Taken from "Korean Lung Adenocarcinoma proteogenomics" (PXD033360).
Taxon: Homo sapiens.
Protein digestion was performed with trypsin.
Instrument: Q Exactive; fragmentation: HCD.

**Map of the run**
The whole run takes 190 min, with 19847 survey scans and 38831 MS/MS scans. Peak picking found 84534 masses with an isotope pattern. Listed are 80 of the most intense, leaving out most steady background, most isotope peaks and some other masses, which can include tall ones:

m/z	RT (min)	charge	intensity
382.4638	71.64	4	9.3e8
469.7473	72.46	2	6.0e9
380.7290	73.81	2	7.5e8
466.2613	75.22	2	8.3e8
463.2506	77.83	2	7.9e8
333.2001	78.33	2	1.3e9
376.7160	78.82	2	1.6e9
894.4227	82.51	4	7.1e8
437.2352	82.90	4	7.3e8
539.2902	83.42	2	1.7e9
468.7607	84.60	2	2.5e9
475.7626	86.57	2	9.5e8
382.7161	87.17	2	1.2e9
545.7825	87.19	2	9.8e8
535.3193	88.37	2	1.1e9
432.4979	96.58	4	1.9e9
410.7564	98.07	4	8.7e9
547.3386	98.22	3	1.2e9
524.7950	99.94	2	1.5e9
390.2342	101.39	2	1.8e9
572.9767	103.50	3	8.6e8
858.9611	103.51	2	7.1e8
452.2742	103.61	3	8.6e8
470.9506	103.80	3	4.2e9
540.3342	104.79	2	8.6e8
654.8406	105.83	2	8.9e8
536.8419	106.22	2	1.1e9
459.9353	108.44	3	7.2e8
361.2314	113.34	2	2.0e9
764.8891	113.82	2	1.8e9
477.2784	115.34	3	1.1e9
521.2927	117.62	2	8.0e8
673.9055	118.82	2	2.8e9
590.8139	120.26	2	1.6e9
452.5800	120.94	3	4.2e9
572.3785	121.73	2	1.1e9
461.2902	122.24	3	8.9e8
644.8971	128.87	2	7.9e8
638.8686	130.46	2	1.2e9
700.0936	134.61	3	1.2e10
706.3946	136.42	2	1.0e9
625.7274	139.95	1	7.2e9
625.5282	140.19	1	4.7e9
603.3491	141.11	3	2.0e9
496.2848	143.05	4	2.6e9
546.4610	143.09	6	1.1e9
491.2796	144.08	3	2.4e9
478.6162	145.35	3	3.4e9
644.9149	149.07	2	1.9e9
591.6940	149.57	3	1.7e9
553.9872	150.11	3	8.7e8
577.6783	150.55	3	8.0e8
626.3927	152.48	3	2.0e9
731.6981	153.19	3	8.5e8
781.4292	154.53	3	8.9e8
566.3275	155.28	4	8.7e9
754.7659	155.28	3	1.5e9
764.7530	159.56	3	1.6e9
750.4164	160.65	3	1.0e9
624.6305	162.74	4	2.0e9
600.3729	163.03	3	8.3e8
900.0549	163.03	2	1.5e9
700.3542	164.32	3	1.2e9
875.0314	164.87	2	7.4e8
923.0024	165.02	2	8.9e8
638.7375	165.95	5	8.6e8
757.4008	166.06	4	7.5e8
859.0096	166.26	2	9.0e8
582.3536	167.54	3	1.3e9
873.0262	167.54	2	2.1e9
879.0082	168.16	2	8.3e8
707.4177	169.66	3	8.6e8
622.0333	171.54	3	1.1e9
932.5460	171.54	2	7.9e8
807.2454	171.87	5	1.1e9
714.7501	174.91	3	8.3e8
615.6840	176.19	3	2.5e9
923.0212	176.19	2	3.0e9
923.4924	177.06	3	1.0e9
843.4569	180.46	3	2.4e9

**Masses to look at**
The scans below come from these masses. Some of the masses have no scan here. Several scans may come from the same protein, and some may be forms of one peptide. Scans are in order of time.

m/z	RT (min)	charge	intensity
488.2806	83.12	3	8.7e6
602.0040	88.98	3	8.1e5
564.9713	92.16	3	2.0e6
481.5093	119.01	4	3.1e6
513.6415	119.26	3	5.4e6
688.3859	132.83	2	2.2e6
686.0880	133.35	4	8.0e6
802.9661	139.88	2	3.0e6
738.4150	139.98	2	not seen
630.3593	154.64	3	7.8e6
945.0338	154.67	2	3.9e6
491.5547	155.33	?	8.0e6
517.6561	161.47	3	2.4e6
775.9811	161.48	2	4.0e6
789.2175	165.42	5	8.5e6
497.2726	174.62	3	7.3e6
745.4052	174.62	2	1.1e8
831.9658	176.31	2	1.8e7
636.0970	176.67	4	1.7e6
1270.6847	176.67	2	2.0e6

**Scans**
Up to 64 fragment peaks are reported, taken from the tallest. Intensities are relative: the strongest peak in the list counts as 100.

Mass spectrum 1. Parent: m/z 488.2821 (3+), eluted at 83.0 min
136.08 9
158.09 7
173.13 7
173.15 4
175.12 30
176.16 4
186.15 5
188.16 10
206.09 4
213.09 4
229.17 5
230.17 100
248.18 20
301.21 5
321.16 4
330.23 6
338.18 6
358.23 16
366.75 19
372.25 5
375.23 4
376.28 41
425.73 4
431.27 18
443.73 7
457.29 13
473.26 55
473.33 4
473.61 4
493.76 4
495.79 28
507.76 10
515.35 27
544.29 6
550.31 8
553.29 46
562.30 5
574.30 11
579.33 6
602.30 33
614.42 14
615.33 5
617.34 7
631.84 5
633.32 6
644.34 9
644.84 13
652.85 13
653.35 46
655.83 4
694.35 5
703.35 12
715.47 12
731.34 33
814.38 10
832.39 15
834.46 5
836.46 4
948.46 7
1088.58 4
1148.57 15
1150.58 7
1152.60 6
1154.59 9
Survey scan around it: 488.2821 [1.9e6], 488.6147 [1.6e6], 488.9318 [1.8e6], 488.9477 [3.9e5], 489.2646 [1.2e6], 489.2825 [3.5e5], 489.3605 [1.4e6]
Call: [+229.1629]-QDEETVRK[+229.1629] (prob. 0.99)
What each peak is:
230.17 → whole tag
330.23 → a1
358.23 → b1
366.75 → y4(2+)
376.28 → y1
431.27 → y5(2+)
473.26 → b2
495.79 → y6(2+)
515.35 → y2-NH3
544.29 → b7(2+)
574.30 → a3
602.30 → b3
614.42 → y3-NH3
703.35 → a4
715.47 → y4-NH3
731.34 → b4
814.38 → b5-H2O
832.39 → b5
1088.58 → y7-NH3

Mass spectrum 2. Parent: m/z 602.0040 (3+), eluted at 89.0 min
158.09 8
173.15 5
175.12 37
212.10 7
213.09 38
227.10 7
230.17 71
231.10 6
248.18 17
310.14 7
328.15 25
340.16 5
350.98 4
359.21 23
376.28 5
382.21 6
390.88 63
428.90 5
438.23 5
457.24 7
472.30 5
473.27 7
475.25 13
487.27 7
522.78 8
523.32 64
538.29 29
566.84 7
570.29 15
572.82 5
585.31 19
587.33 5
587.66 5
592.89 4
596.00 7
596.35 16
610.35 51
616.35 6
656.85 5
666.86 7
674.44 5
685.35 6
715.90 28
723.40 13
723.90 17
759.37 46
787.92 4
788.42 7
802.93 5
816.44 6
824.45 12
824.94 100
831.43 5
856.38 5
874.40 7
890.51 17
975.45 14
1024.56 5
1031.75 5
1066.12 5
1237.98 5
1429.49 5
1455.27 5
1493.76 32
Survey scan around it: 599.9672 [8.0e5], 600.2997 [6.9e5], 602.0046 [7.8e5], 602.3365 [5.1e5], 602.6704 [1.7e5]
Call: [+229.1629]-ELK[+229.1629]TDSSPNQAR (prob. 0.99)
What each peak is:
158.09 → y1-NH3
175.12 → y1
230.17 → whole tag
340.16 → internal PNQ
359.21 → b1
472.30 → b2
523.32 → b5(2+)
566.84 → b6(2+)
585.31 → y5
596.00 → p-H2O(3+)
610.35 → b7(2+)
666.86 → y10(2+)
715.90 → b9(2+)
723.40 → y11(2+)
723.90 → y11(2+) isotope
759.37 → y7
874.40 → y8
975.45 → y9

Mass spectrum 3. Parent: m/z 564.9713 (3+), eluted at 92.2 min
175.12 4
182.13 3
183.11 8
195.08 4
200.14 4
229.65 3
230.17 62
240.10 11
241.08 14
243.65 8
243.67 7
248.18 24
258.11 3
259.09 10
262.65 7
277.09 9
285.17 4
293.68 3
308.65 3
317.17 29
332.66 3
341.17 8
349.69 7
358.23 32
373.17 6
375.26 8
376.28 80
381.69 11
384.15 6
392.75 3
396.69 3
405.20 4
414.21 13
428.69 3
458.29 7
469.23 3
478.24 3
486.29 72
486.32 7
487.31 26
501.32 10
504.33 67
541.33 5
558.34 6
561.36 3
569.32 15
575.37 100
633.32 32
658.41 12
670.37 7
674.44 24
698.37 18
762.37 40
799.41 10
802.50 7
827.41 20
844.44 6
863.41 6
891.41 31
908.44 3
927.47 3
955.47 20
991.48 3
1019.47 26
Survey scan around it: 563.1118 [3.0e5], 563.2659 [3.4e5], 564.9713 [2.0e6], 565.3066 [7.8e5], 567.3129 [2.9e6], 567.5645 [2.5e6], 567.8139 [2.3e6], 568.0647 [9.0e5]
Call: [+229.1629]-QQM[+15.9949]EEQVAQK[+229.1629] (prob. 0.99)
What each peak is:
230.17 → whole tag
240.10 → internal EQ-H2O
241.08 → internal EE-H2O
258.11 → internal EQ
259.09 → internal EE
277.09 → internal M[+15.9949]E
358.23 → b1
376.28 → y1
458.29 → a2
486.29 → b2
486.32 → y2-H2O
487.31 → y2-NH3
504.33 → y2
558.34 → y3-NH3
569.32 → b3-CH4SO
575.37 → y3
633.32 → b3
674.44 → y4
698.37 → b4-CH4SO
762.37 → b4
802.50 → y5
827.41 → b5-CH4SO
863.41 → a5
891.41 → b5
955.47 → b6-CH4SO
991.48 → a6
1019.47 → b6

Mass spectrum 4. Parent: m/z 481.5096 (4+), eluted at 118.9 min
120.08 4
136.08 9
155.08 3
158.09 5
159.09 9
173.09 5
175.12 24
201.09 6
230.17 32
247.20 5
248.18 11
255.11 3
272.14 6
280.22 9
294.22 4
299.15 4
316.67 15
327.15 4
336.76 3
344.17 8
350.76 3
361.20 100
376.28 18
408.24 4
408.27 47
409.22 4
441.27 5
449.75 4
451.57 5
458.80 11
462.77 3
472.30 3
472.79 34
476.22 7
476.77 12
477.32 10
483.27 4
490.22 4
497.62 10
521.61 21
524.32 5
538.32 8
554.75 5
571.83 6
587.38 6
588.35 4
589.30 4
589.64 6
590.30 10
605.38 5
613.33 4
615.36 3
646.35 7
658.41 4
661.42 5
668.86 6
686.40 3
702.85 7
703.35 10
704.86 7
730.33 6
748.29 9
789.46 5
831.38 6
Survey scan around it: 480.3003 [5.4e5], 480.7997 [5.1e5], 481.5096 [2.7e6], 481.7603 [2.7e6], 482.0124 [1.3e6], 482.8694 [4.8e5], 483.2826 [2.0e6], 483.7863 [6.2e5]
Call: [+229.1629]-K[+229.1629]LDEMTDRDWR (prob. 0.99)
What each peak is:
158.09 → y1-NH3
159.09 → imm(W)
175.12 → y1
230.17 → whole tag
272.14 → internal DR
294.22 → b1(2+)
316.67 → y4(2+)
344.17 → y2-NH3
350.76 → b2(2+)
361.20 → y2
408.27 → b3(2+)
472.79 → b4(2+)
476.22 → y3
483.27 → b8(3+)
490.22 → y7(2+)
521.61 → b9(3+)
538.32 → b5(2+)
554.75 → y8(2+)
646.35 → b7(2+)
730.33 → y5-NH3
831.38 → y6-NH3

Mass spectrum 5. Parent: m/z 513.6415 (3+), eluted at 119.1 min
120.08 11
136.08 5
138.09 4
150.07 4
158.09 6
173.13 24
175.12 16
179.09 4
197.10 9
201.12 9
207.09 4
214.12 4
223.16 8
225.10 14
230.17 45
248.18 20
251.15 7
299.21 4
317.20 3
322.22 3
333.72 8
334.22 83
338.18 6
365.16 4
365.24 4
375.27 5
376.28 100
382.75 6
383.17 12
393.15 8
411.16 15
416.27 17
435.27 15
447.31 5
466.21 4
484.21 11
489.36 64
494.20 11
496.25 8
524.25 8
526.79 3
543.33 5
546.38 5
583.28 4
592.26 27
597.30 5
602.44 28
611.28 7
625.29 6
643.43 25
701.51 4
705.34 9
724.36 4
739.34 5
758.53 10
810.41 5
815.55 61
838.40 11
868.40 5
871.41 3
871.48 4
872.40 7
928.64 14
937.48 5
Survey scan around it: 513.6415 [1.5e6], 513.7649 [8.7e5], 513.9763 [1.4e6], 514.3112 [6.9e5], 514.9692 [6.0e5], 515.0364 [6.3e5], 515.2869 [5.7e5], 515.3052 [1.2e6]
Call: VTGESHIGGVLLK[+229.1629] (prob. 0.99)
What each peak is:
173.13 → a2
201.12 → b2
214.12 → internal GGV
230.17 → whole tag
338.18 → internal SHI
376.28 → y1
411.16 → internal GESH
489.36 → y2
583.28 → a6
602.44 → y3
611.28 → b6
701.51 → y4
724.36 → b7
758.53 → y5
810.41 → a9
815.55 → y6
838.40 → b9
928.64 → y7
937.48 → b10

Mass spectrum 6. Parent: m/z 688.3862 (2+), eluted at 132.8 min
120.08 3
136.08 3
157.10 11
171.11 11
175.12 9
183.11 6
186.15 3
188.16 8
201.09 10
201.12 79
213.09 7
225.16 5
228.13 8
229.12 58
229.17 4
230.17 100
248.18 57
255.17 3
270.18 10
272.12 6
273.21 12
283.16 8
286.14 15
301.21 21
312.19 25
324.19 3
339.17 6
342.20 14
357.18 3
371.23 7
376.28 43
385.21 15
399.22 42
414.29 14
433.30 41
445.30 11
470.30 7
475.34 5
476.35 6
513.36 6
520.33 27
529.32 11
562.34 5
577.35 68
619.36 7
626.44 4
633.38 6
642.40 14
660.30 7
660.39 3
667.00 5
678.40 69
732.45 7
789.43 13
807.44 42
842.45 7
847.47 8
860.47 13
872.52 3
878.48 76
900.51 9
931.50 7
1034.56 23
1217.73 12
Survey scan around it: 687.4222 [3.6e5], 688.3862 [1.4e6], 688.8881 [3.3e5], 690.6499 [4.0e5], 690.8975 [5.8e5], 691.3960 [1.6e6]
Call: DIIGVAETGSGK[+229.1629] (prob. 0.99)
What each peak is:
157.10 → internal GV
171.11 → internal IG
201.09 → internal AE
201.12 → a2
228.13 → internal GVA
229.12 → b2
230.17 → whole tag
270.18 → internal IGV
324.19 → b3-H2O
342.20 → b3
357.18 → internal GVAE
371.23 → a4
376.28 → y1
399.22 → b4
433.30 → y2
520.33 → y3
577.35 → y4
660.39 → y5-H2O
678.40 → y5
789.43 → y6-H2O
807.44 → y6
860.47 → y7-H2O
878.48 → y7
1034.56 → y9

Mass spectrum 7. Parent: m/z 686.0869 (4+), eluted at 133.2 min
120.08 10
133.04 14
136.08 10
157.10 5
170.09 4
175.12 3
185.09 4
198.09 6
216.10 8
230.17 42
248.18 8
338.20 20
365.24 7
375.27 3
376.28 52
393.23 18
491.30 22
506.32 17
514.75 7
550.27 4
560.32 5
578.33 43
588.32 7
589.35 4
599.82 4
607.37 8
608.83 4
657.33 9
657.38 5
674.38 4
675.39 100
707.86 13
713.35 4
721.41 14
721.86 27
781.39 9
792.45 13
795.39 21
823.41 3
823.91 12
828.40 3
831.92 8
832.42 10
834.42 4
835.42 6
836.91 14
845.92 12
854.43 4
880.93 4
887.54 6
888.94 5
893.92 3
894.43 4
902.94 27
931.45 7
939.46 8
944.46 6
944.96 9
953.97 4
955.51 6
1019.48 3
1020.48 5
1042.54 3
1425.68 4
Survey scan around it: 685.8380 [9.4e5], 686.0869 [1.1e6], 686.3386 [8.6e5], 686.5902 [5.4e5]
Call: [+229.1629]-YLTNAYSRDEFTNTC[+57.0215]PSDK[+229.1629] at M+1 (prob. 0.98)
What each peak is:
120.08 → imm(F)
133.04 → imm(C(cam))
136.08 → imm(Y)
157.10 → internal PS-CO
185.09 → internal PS
198.09 → internal TN-H2O
216.10 → internal TN
230.17 → whole tag
338.20 → y4(2+)
365.24 → a1
376.28 → y1
393.23 → b1
491.30 → y2
506.32 → b2
560.32 → y3-H2O
578.33 → y3
589.35 → b3-H2O
599.82 → b8(2+)
607.37 → b3
657.33 → b9(2+)
657.38 → y4-H2O
675.39 → y4
713.35 → b10-NH3(2+)
721.41 → b4
721.86 → b10(2+)
792.45 → b5
795.39 → b11(2+)
835.42 → y5
836.91 → b12-H2O(2+)
845.92 → b12(2+)
893.92 → b13-H2O(2+)
894.43 → b13-NH3(2+)
902.94 → b13(2+)
944.46 → b14-H2O(2+)
944.96 → b14-NH3(2+)
955.51 → b6
1042.54 → b7
1425.68 → b10-NH3

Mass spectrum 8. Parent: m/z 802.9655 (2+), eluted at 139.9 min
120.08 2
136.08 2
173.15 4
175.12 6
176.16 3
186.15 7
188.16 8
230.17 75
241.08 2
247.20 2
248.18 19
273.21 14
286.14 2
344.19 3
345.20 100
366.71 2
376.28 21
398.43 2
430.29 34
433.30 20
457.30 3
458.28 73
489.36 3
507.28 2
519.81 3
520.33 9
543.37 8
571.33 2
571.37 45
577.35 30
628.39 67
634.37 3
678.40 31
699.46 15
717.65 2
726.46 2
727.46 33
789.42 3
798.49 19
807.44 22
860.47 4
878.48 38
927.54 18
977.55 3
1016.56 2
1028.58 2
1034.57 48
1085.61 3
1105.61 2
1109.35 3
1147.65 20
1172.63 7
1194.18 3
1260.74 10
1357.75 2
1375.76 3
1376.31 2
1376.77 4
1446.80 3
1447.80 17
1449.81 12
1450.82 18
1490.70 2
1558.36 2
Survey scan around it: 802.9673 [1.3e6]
Compared with scan 6, this peptide measures about 229.16 Da heavier. The peaks in common include that scan's y1, y2, y3, y4, y5, y6, y7 and y9. Shifted by that mass: scan 6's b2 to 458.28, b3 to 571.37, b4 to 628.39.
Call: [+229.1629]-DIIGVAETGSGK[+229.1629] (prob. 0.99)
What each peak is:
230.17 → whole tag
345.20 → b1
376.28 → y1
430.29 → a2
433.30 → y2
458.28 → b2
520.33 → y3
543.37 → a3
571.37 → b3
577.35 → y4
628.39 → b4
678.40 → y5
699.46 → a5
727.46 → b5
798.49 → b6
807.44 → y6
860.47 → y7-H2O
878.48 → y7
927.54 → b7
977.55 → y8
1016.56 → y9-H2O
1028.58 → b8
1034.57 → y9
1085.61 → b9
1147.65 → y10
1172.63 → b10
1260.74 → y11

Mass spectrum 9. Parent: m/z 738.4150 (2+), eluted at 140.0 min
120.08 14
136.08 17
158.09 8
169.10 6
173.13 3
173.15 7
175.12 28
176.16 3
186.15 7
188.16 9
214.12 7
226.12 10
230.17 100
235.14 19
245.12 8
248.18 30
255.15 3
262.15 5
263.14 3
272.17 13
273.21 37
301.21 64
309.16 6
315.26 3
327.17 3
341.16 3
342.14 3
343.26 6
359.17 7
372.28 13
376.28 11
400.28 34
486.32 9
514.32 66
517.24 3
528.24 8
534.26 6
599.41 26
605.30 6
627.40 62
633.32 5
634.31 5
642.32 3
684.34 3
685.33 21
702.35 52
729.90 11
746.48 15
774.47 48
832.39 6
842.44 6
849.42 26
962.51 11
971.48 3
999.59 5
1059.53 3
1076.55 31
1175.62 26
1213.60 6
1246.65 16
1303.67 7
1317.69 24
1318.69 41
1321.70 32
Call: [+229.1629]-AVNLFPAGTNSR (prob. 0.99)
What each peak is:
120.08 → imm(F)
158.09 → y1-NH3
169.10 → internal PA
175.12 → y1
214.12 → internal VN
226.12 → internal PAG
230.17 → whole tag
245.12 → y2-NH3
262.15 → y2
273.21 → a1
301.21 → b1
327.17 → internal PAGT
359.17 → y3-NH3
372.28 → a2
400.28 → b2
486.32 → a3
514.32 → b3
517.24 → y5-NH3
528.24 → internal PAGTNS
534.26 → y5
599.41 → a4
605.30 → y6
627.40 → b4
684.34 → y7-H2O
685.33 → y7-NH3
702.35 → y7
729.90 → p-NH3(2+)
746.48 → a5
774.47 → b5
832.39 → y8-NH3
849.42 → y8
962.51 → y9
999.59 → b8
1059.53 → y10-NH3
1076.55 → y10
1175.62 → y11

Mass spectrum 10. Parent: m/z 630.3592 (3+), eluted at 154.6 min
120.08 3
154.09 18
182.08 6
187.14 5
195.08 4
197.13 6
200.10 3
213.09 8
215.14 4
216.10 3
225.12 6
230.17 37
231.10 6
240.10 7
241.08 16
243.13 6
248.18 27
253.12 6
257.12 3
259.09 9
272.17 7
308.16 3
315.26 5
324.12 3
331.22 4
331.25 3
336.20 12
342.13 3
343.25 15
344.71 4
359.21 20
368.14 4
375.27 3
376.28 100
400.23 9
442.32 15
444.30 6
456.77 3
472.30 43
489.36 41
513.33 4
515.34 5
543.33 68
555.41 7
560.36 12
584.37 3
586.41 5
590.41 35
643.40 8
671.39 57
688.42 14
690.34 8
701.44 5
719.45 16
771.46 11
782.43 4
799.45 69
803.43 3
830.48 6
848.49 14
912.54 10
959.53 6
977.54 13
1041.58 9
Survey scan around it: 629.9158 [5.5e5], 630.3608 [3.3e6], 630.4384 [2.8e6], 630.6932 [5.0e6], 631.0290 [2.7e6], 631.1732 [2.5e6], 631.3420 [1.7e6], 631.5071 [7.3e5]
Call: [+229.1629]-ELAQQIEEETIK[+229.1629] (prob. 0.99)
What each peak is:
187.14 → internal TI-CO
197.13 → internal TI-H2O
200.10 → internal AQ
213.09 → internal ET-H2O
215.14 → internal TI
225.12 → internal IE-H2O
230.17 → whole tag
231.10 → internal ET
241.08 → internal EE-H2O
243.13 → internal IE
257.12 → internal QQ
259.09 → internal EE
331.22 → a1
359.21 → b1
376.28 → y1
444.30 → a2
472.30 → b2
489.36 → y2
515.34 → a3
543.33 → b3
590.41 → y3
643.40 → a4
671.39 → b4
701.44 → y4-H2O
719.45 → y4
771.46 → a5
782.43 → b5-NH3
799.45 → b5
830.48 → y5-H2O
848.49 → y5
912.54 → b6
959.53 → y6-H2O
977.54 → y6
1041.58 → b7

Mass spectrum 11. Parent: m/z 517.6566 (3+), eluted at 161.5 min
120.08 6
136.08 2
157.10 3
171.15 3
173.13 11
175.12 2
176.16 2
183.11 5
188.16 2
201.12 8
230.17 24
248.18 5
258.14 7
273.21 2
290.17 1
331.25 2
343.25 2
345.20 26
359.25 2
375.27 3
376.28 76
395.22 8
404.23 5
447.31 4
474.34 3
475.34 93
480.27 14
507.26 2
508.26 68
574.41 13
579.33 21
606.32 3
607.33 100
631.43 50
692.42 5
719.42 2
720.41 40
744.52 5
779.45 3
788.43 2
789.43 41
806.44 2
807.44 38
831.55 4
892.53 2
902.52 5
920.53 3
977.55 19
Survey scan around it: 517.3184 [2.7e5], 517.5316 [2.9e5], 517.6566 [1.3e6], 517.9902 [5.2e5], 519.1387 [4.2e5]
Call: [+229.1629]-DYVISLGVVK[+229.1629] (prob. 0.99)
What each peak is:
136.08 → imm(Y)
157.10 → internal GV
173.13 → internal IS-CO
183.11 → internal IS-H2O
201.12 → internal IS
230.17 → whole tag
258.14 → internal SLG
345.20 → b1
359.25 → y1-NH3
376.28 → y1
475.34 → y2
480.27 → a2
508.26 → b2
574.41 → y3
579.33 → a3
607.33 → b3
631.43 → y4
692.42 → a4
720.41 → b4
744.52 → y5
779.45 → a5
789.43 → b5-H2O
807.44 → b5
831.55 → y6
892.53 → a6
902.52 → b6-H2O
920.53 → b6
977.55 → b7

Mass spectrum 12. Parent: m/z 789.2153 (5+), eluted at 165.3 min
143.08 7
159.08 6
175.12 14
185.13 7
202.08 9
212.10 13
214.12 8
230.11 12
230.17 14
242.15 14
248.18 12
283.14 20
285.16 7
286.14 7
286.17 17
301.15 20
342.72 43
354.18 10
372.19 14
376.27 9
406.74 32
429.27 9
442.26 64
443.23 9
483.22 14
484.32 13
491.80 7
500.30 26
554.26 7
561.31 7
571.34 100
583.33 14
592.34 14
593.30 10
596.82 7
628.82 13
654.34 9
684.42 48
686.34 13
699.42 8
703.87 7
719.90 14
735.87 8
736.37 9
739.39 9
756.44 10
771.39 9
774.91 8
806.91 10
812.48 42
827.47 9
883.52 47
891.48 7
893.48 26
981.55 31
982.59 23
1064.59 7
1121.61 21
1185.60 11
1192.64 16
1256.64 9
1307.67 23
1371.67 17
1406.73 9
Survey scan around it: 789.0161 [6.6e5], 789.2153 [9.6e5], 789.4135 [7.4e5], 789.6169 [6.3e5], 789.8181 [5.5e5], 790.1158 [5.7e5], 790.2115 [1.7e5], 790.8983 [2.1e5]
Call: [+229.1629]-AQAALQAVNSVQSGNLALAASAAAVDAGM[+15.9949]AM[+15.9949]AGQSPVLR (prob. 0.90)
What each peak is:
175.12 → y1
212.10 → internal AAS-H2O
214.12 → internal AAA
230.11 → internal AAS
230.17 → whole tag
242.15 → internal AAV
283.14 → internal VNS-H2O
285.16 → internal AVN
286.14 → internal AVD
301.15 → internal VNS
372.19 → internal AVNS
429.27 → b2
484.32 → y4
500.30 → b3
571.34 → b4
684.42 → b5
699.42 → y6
756.44 → y7
812.48 → b6
827.47 → y8
883.52 → b7
981.55 → y10-CH4SO
982.59 → b8
1185.60 → y25-H2O(2+)
1256.64 → y13-CH4SO
1371.67 → y14-CH4SO

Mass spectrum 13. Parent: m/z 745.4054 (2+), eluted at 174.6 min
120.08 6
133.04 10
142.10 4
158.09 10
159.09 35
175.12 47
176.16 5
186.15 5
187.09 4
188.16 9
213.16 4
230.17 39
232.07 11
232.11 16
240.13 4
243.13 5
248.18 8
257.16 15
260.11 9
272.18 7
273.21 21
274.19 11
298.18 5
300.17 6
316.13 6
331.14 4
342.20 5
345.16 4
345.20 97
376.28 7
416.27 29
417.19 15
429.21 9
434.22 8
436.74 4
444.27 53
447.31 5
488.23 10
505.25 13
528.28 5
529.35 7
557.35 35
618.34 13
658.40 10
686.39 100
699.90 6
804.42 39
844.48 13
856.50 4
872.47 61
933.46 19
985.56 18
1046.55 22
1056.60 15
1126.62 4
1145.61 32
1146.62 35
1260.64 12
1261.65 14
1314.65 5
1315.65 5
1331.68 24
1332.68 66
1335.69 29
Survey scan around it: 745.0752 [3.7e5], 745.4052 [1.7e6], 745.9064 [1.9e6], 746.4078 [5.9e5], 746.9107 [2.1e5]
Call: [+229.1629]-DVLEWIAC[+57.0215]VR (prob. 0.99)
What each peak is:
133.04 → imm(C(cam))
158.09 → y1-NH3
159.09 → imm(W)
175.12 → y1
213.16 → internal VL
230.17 → whole tag
232.07 → internal AC[+57.0215]
232.11 → internal C[+57.0215]V-CO
243.13 → internal LE
257.16 → y2-NH3
260.11 → internal C[+57.0215]V
272.18 → internal WI-CO
274.19 → y2
300.17 → internal WI
316.13 → internal EW
331.14 → internal AC[+57.0215]V
342.20 → internal VLE
345.16 → internal IAC[+57.0215]
345.20 → b1
416.27 → a2
417.19 → y3-NH3
429.21 → internal LEW
434.22 → y3
444.27 → b2
488.23 → y4-NH3
505.25 → y4
528.28 → internal VLEW
529.35 → a3
557.35 → b3
618.34 → y5
658.40 → a4
686.39 → b4
804.42 → y6
844.48 → a5
872.47 → b5
933.46 → y7
985.56 → b6
1046.55 → y8
1056.60 → b7
1145.61 → y9
1146.62 → y9 isotope

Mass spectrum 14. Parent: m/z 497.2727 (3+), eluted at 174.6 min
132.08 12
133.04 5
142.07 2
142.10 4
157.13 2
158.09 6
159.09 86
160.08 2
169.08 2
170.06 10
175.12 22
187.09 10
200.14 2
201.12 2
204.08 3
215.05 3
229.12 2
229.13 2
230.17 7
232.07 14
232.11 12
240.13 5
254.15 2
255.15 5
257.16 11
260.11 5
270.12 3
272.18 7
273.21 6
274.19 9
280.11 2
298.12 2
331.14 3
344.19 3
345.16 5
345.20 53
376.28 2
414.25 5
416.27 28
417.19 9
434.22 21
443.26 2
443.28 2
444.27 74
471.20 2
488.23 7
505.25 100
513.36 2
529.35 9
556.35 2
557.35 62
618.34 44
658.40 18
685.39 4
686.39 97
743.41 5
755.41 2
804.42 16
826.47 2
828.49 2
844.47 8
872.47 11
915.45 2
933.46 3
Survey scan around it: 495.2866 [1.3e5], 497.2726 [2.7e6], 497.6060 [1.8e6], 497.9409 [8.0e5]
The same neutral mass as scan 13, at another charge and at about the same time. Shared peaks include scan 13's b5, y1, y2, y3, y4, y5, y6 and y7.
Call: [+229.1629]-DVLEWIAC[+57.0215]VR (prob. 0.99)
What each peak is:
133.04 → imm(C(cam))
158.09 → y1-NH3
159.09 → imm(W)
175.12 → y1
204.08 → internal AC[+57.0215]-CO
230.17 → whole tag
232.07 → internal AC[+57.0215]
232.11 → internal C[+57.0215]V-CO
257.16 → y2-NH3
260.11 → internal C[+57.0215]V
274.19 → y2
331.14 → internal AC[+57.0215]V
345.16 → internal IAC[+57.0215]
345.20 → b1
416.27 → a2
417.19 → y3-NH3
434.22 → y3
444.27 → b2
488.23 → y4-NH3
505.25 → y4
529.35 → a3
557.35 → b3
618.34 → y5
658.40 → a4
686.39 → b4
804.42 → y6
844.47 → a5
872.47 → b5
915.45 → y7-H2O
933.46 → y7

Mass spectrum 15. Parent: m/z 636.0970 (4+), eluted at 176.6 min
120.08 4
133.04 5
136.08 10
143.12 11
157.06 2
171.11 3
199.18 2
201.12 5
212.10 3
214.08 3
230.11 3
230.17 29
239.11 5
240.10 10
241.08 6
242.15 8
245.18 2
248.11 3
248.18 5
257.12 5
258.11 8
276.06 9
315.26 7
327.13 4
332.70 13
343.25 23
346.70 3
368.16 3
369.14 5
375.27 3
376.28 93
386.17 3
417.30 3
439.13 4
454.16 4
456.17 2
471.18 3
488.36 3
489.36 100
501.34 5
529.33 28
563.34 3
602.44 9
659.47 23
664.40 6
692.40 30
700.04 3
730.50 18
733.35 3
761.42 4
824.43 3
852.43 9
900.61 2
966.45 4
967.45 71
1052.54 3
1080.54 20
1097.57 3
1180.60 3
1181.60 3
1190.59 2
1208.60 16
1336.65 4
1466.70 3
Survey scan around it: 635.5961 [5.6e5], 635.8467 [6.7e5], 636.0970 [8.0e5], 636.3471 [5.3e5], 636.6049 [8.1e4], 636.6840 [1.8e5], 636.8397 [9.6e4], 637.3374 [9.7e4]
Call: [+229.1629]-LWYC[+57.0215]DLQQESSGIAGILK[+229.1629] at M+2 (prob. 0.99)
What each peak is:
133.04 → imm(C(cam))
136.08 → imm(Y)
143.12 → internal GI-CO
171.11 → internal GI
230.11 → internal QE-CO
230.17 → whole tag
240.10 → internal QE-H2O
242.15 → internal LQ
245.18 → y2(2+)
257.12 → internal QQ
258.11 → internal QE
276.06 → internal C[+57.0215]D
315.26 → a1
343.25 → b1
368.16 → internal QQE-H2O
376.28 → y1
386.17 → internal QQE
439.13 → internal YC[+57.0215]D
489.36 → y2
501.34 → a2
529.33 → b2
602.44 → y3
659.47 → y4
664.40 → a3
692.40 → b3
730.50 → y5
824.43 → a4
852.43 → b4
900.61 → y7
967.45 → b5
1052.54 → a6
1080.54 → b6
1180.60 → a7
1181.60 → a7 isotope
1190.59 → b7-H2O
1208.60 → b7
1336.65 → b8

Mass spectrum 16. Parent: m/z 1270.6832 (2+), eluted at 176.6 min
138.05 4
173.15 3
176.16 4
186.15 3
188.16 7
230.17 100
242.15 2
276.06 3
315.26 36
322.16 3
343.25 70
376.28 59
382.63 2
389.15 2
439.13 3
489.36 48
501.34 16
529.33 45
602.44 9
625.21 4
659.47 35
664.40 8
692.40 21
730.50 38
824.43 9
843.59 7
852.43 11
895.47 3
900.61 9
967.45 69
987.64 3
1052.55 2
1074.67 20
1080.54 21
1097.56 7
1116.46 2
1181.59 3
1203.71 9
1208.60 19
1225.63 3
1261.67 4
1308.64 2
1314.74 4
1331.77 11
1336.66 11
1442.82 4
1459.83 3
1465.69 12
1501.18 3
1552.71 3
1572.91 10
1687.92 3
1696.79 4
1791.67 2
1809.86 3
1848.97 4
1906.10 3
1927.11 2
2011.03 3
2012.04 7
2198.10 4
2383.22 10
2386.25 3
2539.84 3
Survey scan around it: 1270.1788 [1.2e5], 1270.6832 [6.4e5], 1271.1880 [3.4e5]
Call: [+229.1629]-LWYC[+57.0215]DLQQESSGIAGILK[+229.1629] at M+1 (prob. 0.99)
What each peak is:
230.17 → whole tag
242.15 → internal LQ
276.06 → internal C[+57.0215]D
315.26 → a1
343.25 → b1
376.28 → y1
389.15 → internal C[+57.0215]DL
439.13 → internal YC[+57.0215]D
489.36 → y2
501.34 → a2
529.33 → b2
602.44 → y3
625.21 → internal WYC[+57.0215]D
659.47 → y4
664.40 → a3
692.40 → b3
730.50 → y5
824.43 → a4
843.59 → y6
852.43 → b4
900.61 → y7
967.45 → b5
987.64 → y8
1052.55 → a6
1074.67 → y9
1080.54 → b6
1203.71 → y10
1208.60 → b7
1261.67 → p-NH3(2+)
1314.74 → y11-NH3
1331.77 → y11
1336.66 → b8
1459.83 → y12
1465.69 → b9
1572.91 → y13
1696.79 → b12
1809.86 → b13
2011.03 → y16
2012.04 → y16 isotope

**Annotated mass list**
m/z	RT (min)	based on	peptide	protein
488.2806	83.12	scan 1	[+229.1629]-QDEETVRK[+229.1629]	SWAP70
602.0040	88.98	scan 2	[+229.1629]-ELK[+229.1629]TDSSPNQAR	PTBP1
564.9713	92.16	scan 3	[+229.1629]-QQM[+15.9949]EEQVAQK[+229.1629]	SWAP70
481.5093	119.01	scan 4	[+229.1629]-K[+229.1629]LDEMTDRDWR	DDX23
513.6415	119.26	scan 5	VTGESHIGGVLLK[+229.1629]	FERMT3
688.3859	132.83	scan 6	DIIGVAETGSGK[+229.1629]	DDX23
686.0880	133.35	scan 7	[+229.1629]-YLTNAYSRDEFTNTC[+57.0215]PSDK[+229.1629] at M+1	CLIC4
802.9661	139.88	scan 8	[+229.1629]-DIIGVAETGSGK[+229.1629]	DDX23
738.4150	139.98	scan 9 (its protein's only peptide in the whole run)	[+229.1629]-AVNLFPAGTNSR	DNAJC2 (rests on one peptide)
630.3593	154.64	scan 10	[+229.1629]-ELAQQIEEETIK[+229.1629]	DDX23
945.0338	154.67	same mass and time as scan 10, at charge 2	[+229.1629]-ELAQQIEEETIK[+229.1629]	DDX23
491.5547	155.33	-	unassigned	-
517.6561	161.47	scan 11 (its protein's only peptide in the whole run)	[+229.1629]-DYVISLGVVK[+229.1629]	KPNA4 (or a close relative) (rests on one peptide)
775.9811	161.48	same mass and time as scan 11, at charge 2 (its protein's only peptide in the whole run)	[+229.1629]-DYVISLGVVK[+229.1629]	KPNA4 (or a close relative) (rests on one peptide)
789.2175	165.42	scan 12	[+229.1629]-AQAALQAVNSVQSGNLALAASAAAVDAGM[+15.9949]AM[+15.9949]AGQSPVLR	PTBP1
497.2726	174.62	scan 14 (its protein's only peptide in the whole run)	[+229.1629]-DVLEWIAC[+57.0215]VR	PREP (rests on one peptide)
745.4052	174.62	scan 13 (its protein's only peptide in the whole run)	[+229.1629]-DVLEWIAC[+57.0215]VR	PREP (rests on one peptide)
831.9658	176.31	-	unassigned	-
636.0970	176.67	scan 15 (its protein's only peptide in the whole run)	[+229.1629]-LWYC[+57.0215]DLQQESSGIAGILK[+229.1629] at M+2	PREP (rests on one peptide)
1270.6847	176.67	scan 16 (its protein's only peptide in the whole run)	[+229.1629]-LWYC[+57.0215]DLQQESSGIAGILK[+229.1629] at M+1	PREP (rests on one peptide)

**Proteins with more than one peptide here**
- Scans 1 and 3: 2 peptides of Switch-associated protein 70 (SWAP70, Q9UH65). These scans cover residues 399-408 and 441-448 of its 585 residues.
- Scans 2 and 12: 2 peptides of Polypyrimidine tract-binding protein 1 (PTBP1, P26599). These scans cover residues 135-185 of its 557 residues.
- Scans 4, 6, 8 and 10: 3 peptides of Probable ATP-dependent RNA helicase DDX23 (DDX23, Q9BUQ8). These scans cover residues 361-371, 430-441 and 479-490 of its 820 residues.
- Scans 13, 14, 15 and 16: 2 peptides of Prolyl endopeptidase (PREP, P48147). These scans cover residues 261-278 and 336-345 of its 710 residues.